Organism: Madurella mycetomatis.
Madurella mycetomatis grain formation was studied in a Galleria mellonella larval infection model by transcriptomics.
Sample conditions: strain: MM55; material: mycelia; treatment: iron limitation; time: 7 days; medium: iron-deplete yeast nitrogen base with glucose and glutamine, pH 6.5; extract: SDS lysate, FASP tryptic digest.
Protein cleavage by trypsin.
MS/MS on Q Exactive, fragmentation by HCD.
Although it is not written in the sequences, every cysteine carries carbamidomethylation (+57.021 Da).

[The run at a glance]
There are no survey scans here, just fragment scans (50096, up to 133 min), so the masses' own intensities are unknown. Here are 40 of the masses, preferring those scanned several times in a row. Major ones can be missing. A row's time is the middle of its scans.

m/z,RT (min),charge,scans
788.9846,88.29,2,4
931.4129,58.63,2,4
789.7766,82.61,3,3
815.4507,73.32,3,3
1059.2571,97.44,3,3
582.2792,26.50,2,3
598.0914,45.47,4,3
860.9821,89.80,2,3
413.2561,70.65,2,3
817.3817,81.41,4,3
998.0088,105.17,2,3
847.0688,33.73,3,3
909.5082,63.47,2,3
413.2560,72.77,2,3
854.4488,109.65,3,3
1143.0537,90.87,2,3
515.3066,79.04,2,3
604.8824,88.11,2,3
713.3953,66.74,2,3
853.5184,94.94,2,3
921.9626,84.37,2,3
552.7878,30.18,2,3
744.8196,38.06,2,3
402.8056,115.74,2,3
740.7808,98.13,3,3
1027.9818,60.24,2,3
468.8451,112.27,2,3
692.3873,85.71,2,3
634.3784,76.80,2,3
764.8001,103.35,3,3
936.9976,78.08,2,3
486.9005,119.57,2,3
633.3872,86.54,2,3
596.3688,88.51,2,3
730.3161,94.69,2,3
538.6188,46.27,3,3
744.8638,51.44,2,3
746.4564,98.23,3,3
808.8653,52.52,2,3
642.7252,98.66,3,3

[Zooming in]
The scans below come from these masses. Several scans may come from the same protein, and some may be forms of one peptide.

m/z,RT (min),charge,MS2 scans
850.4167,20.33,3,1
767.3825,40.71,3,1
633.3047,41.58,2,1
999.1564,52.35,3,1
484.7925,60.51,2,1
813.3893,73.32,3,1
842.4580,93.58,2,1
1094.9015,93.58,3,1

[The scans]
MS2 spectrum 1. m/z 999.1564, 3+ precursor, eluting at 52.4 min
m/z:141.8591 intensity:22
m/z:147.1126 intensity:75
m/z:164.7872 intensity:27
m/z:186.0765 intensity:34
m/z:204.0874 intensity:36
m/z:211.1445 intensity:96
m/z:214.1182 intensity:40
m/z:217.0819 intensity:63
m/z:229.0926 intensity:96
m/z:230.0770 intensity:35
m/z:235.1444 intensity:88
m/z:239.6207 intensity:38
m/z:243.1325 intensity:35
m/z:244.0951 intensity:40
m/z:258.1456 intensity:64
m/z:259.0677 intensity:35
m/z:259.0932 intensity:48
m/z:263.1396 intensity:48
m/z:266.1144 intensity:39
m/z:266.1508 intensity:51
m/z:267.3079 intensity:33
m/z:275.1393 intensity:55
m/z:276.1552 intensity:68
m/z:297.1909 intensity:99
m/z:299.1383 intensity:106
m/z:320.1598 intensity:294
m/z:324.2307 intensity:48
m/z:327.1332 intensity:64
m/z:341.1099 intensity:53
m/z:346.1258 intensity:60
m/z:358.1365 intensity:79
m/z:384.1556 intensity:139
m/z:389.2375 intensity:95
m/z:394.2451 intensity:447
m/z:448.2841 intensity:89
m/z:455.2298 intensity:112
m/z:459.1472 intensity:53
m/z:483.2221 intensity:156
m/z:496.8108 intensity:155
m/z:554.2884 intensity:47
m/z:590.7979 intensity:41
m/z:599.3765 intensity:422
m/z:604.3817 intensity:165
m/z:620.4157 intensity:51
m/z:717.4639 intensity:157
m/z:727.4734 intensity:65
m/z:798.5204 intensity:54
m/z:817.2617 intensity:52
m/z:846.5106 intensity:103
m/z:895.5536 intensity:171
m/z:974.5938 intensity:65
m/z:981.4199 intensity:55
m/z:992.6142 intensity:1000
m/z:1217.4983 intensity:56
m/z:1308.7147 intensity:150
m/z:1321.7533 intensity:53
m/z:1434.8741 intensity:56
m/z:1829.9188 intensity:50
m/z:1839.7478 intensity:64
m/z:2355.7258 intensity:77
Fragment assignments: y1 +K (147.1126); y2 +E (276.1552); y3 +I (389.2375); y5 +PI (599.3765); y6 +K (727.4734); y8 +PA (895.5536); y8²⁺ (448.2841); y9 +P (992.6142); y9²⁺ (496.8108); b3 +VGY (320.1598); b4 +Y (483.2221); b10 (1217.4983); y2-H2O (258.1456); y9-H2O (974.5938); a4 (455.2298); internal PI (211.1445); internal VN (214.1182); internal SE (217.0819); internal NN (229.0926); internal ND (230.0770); internal YV-CO (235.1444); internal EL (243.1325); internal NE (244.0951); internal EE (259.0932); internal YV (263.1396); internal PPA (266.1508); internal PAK (297.1909); internal YY-CO (299.1383); internal PII (324.2307); internal YY (327.1332); internal SEE (346.1258); internal NNE (358.1365); internal GYY (384.1556); internal PPAK (394.2451); internal PPAKPI (604.3817); internal PAKPII (620.4157)
Putative peptide: VGYYVNNEYDSEELVNDPPAKPIIEK
Confidence in the match: 0.90
Could also be: none found

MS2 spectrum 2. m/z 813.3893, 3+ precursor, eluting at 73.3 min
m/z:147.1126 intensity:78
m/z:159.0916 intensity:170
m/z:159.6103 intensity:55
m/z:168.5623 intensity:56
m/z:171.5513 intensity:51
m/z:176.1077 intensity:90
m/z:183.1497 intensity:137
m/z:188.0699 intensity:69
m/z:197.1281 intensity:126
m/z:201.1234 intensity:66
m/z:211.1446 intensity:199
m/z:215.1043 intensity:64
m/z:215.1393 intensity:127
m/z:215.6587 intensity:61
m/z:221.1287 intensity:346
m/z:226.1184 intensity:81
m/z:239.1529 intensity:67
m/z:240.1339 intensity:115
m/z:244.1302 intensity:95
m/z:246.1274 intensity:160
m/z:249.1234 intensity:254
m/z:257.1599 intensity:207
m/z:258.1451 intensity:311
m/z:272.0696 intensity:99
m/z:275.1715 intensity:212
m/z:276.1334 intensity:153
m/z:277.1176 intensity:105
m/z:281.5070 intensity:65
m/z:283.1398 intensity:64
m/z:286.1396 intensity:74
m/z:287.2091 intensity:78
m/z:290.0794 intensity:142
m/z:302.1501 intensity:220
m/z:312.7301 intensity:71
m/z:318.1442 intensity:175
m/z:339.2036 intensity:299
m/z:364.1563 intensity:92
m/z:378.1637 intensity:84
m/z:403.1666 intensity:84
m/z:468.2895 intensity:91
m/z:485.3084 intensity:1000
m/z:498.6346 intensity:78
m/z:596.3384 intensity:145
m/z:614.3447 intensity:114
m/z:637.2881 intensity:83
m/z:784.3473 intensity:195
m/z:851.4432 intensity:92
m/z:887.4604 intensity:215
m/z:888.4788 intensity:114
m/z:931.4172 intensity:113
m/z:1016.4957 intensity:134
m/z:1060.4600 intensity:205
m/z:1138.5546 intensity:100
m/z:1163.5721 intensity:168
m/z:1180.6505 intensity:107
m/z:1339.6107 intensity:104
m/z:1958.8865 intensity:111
Fragment assignments: y1 +K (147.1126); y2 +Q (275.1715); y4 +PL (485.3084); y5 +E (614.3447); y7 +CL (887.4604); y8 +E (1016.4957); y9 +F (1163.5721); b2 +FT (249.1234); b3 +D (364.1563); b6 +KYE (784.3473); b7 +F (931.4172); b8 +E (1060.4600); y2-H2O (257.1599); y2-NH3 (258.1451); y4-NH3 (468.2895); y5-H2O (596.3384); b5-H2O (637.2881); a2 (221.1287); internal PL-CO (183.1497); internal IT-H2O (197.1281); internal PL (211.1446); internal IT (215.1393); internal DK (244.1302); internal EC-H2O (272.0696); internal EF (277.1176); internal EC (290.0794); internal PLQ (339.2036); internal TFE (378.1637); internal ECL (403.1666)
Putative peptide: FTDKYEFEITFECLEPLQK via the M+1 peak
Confidence in the match: 0.90
Could also be: none found

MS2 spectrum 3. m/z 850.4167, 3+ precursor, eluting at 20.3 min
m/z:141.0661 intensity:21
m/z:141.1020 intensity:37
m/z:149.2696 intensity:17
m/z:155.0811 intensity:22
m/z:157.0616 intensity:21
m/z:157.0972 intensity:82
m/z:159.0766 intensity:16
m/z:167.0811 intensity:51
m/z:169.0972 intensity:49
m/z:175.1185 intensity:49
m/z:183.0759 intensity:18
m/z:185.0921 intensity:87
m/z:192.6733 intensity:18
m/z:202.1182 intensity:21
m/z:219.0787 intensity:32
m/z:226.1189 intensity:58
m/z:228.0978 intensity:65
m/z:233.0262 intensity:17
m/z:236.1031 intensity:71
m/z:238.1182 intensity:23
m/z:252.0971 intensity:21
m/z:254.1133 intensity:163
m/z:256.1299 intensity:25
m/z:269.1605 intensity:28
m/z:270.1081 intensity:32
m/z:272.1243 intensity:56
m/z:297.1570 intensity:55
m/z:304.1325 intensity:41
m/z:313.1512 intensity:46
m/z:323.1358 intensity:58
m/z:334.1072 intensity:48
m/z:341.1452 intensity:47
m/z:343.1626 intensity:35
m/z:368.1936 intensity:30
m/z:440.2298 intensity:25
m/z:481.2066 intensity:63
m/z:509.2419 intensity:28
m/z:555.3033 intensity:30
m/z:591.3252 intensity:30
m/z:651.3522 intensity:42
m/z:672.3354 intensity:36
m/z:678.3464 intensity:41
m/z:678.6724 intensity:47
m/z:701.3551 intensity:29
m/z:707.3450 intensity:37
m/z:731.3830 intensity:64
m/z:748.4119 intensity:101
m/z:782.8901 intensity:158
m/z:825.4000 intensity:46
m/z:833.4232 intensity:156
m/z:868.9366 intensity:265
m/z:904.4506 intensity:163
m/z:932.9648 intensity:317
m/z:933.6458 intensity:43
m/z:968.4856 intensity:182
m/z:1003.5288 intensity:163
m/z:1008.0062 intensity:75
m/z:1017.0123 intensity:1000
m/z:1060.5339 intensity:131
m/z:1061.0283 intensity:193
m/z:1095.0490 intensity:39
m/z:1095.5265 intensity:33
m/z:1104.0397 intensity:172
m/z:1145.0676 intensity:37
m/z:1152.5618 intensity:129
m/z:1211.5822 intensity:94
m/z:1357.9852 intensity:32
Fragment assignments: y1 +R (175.1185); y7 (651.3522); y8 +P (748.4119); y11 +PAS (1003.5288); y17²⁺ (782.8901); y18²⁺ +T (833.4232); y19²⁺ +A (868.9366); y20²⁺ +A (904.4506); y21²⁺ +G (932.9648); y22²⁺ +A (968.4856); y23²⁺ +P (1017.0123); y24²⁺ +S (1060.5339); y25²⁺ +S (1104.0397); b2 +AS (159.0766); b4 +SP (343.1626); b25²⁺ (1095.5265); b27²⁺ +GG (1152.5618); y5-NH3 (440.2298); y8-NH3 (731.3830); y23-H2O²⁺ (1008.0062); y25-H2O²⁺ (1095.0490); b2-H2O (141.0661); b3-H2O (228.0978); internal PA-CO (141.1020); internal PG (155.0811); internal SP-CO (157.0972); internal SP-H2O (167.0811); internal PA (169.0972); internal SP (185.0921); internal PAG (226.1189); internal SPA-H2O (238.1182); internal SSP-H2O (254.1133); internal SPA (256.1299); internal SSP (272.1243); internal PAGA (297.1570); internal SPAG (313.1512); internal PAGAA (368.1936); y24²⁺ M+1 (1061.0283)
Putative peptide: ASSPSSPAGAATGSSSSRPASPPPPGGAR
Confidence in the match: 0.99
Could also be: none found

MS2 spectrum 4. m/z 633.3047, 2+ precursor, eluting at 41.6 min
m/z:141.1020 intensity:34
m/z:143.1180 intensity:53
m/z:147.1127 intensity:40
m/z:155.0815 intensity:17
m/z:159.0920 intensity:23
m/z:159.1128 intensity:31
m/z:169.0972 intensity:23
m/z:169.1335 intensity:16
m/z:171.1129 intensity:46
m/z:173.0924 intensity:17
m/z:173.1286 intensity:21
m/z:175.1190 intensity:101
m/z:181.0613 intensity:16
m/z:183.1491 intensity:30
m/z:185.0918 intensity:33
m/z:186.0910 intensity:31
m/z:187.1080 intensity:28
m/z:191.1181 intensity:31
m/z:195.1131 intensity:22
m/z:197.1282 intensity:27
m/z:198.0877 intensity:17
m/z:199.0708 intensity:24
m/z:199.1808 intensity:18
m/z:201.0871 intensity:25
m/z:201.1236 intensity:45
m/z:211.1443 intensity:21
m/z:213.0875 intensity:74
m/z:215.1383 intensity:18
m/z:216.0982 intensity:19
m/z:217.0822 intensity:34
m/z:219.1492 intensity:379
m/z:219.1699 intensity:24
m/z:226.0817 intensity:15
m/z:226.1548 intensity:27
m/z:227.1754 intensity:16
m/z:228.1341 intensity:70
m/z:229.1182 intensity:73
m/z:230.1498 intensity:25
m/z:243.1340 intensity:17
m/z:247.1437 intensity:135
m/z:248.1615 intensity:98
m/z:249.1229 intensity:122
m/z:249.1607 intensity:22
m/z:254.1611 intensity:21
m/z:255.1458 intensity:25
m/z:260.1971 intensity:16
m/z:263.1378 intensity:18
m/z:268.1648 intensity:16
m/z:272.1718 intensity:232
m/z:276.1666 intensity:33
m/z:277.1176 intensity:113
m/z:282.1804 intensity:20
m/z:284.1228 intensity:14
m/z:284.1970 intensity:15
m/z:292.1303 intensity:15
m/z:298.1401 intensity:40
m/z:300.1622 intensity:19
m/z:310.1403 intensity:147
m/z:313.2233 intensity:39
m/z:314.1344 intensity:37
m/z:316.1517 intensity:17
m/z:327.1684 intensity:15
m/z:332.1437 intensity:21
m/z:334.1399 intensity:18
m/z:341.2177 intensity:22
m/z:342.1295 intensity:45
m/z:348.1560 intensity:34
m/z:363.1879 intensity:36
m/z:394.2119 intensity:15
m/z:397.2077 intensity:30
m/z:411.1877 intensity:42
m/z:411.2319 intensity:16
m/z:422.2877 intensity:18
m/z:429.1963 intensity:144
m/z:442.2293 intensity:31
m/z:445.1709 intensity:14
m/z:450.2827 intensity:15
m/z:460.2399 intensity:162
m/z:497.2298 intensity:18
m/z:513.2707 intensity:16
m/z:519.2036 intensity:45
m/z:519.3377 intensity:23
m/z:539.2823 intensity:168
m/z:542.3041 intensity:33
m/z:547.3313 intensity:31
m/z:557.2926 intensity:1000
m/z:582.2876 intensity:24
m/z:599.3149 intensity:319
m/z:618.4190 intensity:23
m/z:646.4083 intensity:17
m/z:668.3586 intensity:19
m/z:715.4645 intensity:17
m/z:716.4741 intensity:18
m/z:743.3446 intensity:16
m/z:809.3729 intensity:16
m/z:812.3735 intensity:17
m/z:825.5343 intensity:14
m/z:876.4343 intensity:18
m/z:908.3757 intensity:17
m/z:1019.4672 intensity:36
Fragment assignments: y1 +K (147.1127); y2 +T (248.1615); y3 +D (363.1879); y4 +P (460.2399); y5 +P (557.2926); y9 (1019.4672); b2 +FV (247.1437); b3 +F (394.2119); y2-H2O (230.1498); y4-H2O (442.2293); y5-H2O (539.2823); a2 (219.1492); internal ADP (284.1228); internal DPP (310.1403); internal PDT (314.1344); internal FEA (348.1560); internal PPDT (411.1877)
Putative peptide: FVFEADPPDTK
Confidence in the match: 0.99
Could also be: none found

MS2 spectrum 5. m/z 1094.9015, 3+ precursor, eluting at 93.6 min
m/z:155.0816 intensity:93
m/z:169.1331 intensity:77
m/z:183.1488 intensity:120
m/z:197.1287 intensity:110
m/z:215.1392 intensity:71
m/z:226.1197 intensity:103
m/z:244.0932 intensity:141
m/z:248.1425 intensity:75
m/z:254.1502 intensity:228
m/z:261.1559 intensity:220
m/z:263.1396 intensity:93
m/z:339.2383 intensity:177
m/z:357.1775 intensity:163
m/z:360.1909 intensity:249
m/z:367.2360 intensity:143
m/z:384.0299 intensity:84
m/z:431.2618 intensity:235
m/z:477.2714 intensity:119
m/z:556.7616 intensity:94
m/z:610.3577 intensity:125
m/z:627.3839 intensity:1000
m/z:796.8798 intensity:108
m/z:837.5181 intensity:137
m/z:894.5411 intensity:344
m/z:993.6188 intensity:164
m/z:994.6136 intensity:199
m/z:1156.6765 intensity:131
Fragment assignments: y2 +NK (261.1559); y4 +GI (431.2618); y6 +PV (627.3839); y8 +PI (837.5181); y9 +G (894.5411); y10 +V (993.6188); y11 +Y (1156.6765); b2 +LT (215.1392); b4 +YV (477.2714); y6-NH3 (610.3577); b2-H2O (197.1287); b3-H2O (360.1909); internal GP (155.0816); internal DQ (244.0932); internal VGP (254.1502); internal YV (263.1396); internal DQL (357.1775); internal VGPI (367.2360); y10 M+1 (994.6136)
Putative peptide: LTYVGSAQSDNYDQLLDQLYVGPIPVGINK via the M+2 peak
Confidence in the match: 0.85
Could also be: none found

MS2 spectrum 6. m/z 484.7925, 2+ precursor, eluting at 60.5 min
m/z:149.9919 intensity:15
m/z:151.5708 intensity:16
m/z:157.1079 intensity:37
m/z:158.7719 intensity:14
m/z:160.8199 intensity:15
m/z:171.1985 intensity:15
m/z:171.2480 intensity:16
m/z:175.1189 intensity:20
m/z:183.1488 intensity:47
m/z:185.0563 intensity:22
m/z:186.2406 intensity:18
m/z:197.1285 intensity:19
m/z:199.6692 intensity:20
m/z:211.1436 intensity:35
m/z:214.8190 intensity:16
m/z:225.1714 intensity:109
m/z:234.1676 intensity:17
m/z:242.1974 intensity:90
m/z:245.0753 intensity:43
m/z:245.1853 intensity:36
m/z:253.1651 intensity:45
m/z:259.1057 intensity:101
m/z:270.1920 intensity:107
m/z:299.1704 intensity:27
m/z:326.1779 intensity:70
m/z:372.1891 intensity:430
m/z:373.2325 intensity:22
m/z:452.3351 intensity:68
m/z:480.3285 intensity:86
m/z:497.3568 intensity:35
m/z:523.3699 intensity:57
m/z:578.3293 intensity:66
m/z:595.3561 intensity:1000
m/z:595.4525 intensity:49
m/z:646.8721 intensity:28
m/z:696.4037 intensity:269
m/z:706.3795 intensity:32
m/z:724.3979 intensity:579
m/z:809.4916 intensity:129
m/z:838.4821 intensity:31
Fragment assignments: y2 +LL (245.1853); b2 +RI (270.1920); b4 +PI (480.3285); b5 +D (595.3561); b6 +E (724.3979); b2-NH3 (253.1651); b5-NH3 (578.3293); a2 (242.1974); a4 (452.3351); a6 (696.4037); internal IP-CO (183.1488); internal IP (211.1436); internal DE (245.0753)
Putative peptide: RIPIDELL
Confidence in the match: 0.95
Could also be: none found

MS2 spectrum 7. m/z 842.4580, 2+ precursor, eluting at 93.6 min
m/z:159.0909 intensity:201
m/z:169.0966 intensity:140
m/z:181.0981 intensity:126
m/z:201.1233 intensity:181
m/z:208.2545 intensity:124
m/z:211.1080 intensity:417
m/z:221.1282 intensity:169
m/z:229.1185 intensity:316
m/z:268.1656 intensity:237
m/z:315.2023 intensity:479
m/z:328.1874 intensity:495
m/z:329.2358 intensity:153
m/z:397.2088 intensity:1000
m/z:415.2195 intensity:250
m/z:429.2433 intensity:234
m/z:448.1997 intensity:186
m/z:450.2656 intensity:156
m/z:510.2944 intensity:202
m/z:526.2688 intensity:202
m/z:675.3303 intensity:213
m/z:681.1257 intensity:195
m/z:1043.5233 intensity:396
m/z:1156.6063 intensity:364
Fragment assignments: y3 +PAK (315.2023); y4 +N (429.2433); y10 (1043.5233); y11 +L (1156.6063); b2 +(ac)-SV (229.1185); b3 +V (328.1874); b4 +S (415.2195); y5-NH3 (526.2688); b2-H2O (211.1080); b4-H2O (397.2088); b5-H2O (510.2944); a2 (201.1233); internal PA (169.0966)
Putative peptide: (ac)-SVVSLLGVNVMNNPAK
Confidence in the match: 0.90
Could also be: none found

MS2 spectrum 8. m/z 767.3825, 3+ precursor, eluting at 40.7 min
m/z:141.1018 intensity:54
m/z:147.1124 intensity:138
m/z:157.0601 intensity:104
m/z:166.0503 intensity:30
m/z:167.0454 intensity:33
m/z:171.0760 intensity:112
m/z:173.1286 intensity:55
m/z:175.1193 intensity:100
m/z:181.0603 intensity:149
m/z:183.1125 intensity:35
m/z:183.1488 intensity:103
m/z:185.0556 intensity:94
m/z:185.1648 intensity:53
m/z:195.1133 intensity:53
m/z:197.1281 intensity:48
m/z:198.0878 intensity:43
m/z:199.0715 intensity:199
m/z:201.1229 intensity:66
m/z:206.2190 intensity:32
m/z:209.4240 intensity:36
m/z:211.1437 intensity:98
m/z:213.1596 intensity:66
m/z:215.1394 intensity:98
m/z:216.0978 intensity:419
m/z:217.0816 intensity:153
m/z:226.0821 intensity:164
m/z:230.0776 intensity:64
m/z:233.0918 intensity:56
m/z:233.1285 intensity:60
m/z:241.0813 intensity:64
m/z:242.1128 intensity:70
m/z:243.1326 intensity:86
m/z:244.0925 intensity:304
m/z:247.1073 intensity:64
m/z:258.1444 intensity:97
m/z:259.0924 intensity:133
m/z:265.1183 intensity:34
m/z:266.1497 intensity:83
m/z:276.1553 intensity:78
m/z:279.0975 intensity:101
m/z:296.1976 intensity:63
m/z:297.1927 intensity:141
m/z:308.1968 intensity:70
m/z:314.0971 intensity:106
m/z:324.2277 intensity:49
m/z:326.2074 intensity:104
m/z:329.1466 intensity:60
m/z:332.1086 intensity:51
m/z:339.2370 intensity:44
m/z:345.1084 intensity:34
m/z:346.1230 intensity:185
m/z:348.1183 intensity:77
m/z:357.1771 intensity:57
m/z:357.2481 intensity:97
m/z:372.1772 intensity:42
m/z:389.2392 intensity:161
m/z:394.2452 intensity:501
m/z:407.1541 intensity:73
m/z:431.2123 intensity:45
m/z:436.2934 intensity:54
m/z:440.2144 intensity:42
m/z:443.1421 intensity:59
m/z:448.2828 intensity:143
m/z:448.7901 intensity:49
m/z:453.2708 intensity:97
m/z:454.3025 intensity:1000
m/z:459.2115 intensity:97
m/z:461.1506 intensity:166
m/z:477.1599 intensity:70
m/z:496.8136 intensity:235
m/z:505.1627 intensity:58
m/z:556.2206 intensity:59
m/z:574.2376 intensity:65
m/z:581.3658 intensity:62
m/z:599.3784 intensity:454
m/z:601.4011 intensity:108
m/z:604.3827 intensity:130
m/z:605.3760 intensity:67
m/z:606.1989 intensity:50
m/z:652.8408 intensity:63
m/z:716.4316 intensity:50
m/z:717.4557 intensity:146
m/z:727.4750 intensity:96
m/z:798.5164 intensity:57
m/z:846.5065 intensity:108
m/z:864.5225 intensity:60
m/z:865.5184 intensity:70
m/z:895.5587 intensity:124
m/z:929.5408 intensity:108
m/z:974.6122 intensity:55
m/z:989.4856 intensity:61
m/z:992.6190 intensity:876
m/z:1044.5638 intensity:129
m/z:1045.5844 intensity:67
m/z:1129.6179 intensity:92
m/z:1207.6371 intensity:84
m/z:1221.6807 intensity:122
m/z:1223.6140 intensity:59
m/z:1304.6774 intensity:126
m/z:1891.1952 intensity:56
Against scan 1, this peptide measures about 695.32 Da lighter. Shared peaks include scan 1's y2, y3, y5, y6, y8, y8²⁺, y9 and y9²⁺.
Fragment assignments: y1 +K (147.1124); y2 +E (276.1553); y3 +I (389.2392); y5 +PI (599.3784); y6 +K (727.4750); y7 +A (798.5164); y8 +P (895.5587); y8²⁺ (448.2828); y9 +P (992.6190); y9²⁺ (496.8136); y11 +ND (1221.6807); b2 +NE (244.0925); b3 +Y (407.1541); y2-H2O (258.1444); y5-H2O (581.3658); y9-H2O (974.6122); b2-H2O (226.0821); b4-NH3 (505.1627); a2 (216.0978); internal PPA (266.1497); internal PAK (297.1927); internal DSE-H2O (314.0971); internal PII (324.2277); internal VND (329.1466); internal DSE (332.1086); internal KPI (339.2370); internal SEE (346.1230); internal EEL (372.1772); internal PPAK (394.2452); internal PIIE (453.2708); internal SEEL (459.2115); internal DSEE (461.1506); internal PPAKPI (604.3827)
Putative peptide: NEYDSEELVNDPPAKPIIEK
Confidence in the match: 0.99
Could also be: none found

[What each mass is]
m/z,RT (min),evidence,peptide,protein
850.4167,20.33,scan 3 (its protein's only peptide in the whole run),ASSPSSPAGAATGSSSSRPASPPPPGGAR,Protein transport protein Sec61 subunit beta (A0A175WH99) (rests on one peptide)
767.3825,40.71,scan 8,NEYDSEELVNDPPAKPIIEK,Histone chaperone (A0A175WB82)
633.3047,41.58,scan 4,FVFEADPPDTK,Histone chaperone (A0A175WB82)
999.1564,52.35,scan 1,VGYYVNNEYDSEELVNDPPAKPIIEK,Histone chaperone (A0A175WB82)
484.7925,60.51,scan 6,RIPIDELL,Histone chaperone (A0A175WB82)
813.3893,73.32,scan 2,FTDKYEFEITFECLEPLQK via the M+1 peak,Histone chaperone (A0A175WB82)
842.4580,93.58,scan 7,(ac)-SVVSLLGVNVMNNPAK,Histone chaperone (A0A175WB82)
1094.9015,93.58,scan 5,LTYVGSAQSDNYDQLLDQLYVGPIPVGINK via the M+2 peak,Histone chaperone (A0A175WB82)

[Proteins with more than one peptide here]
- Scans 1, 2, 4, 5, 6, 7 and 8: 7 peptides of Histone chaperone (MMYC01_203819, A0A175WB82). These scans cover residues 2-36, 42-90 and 109-134 of its 281 residues.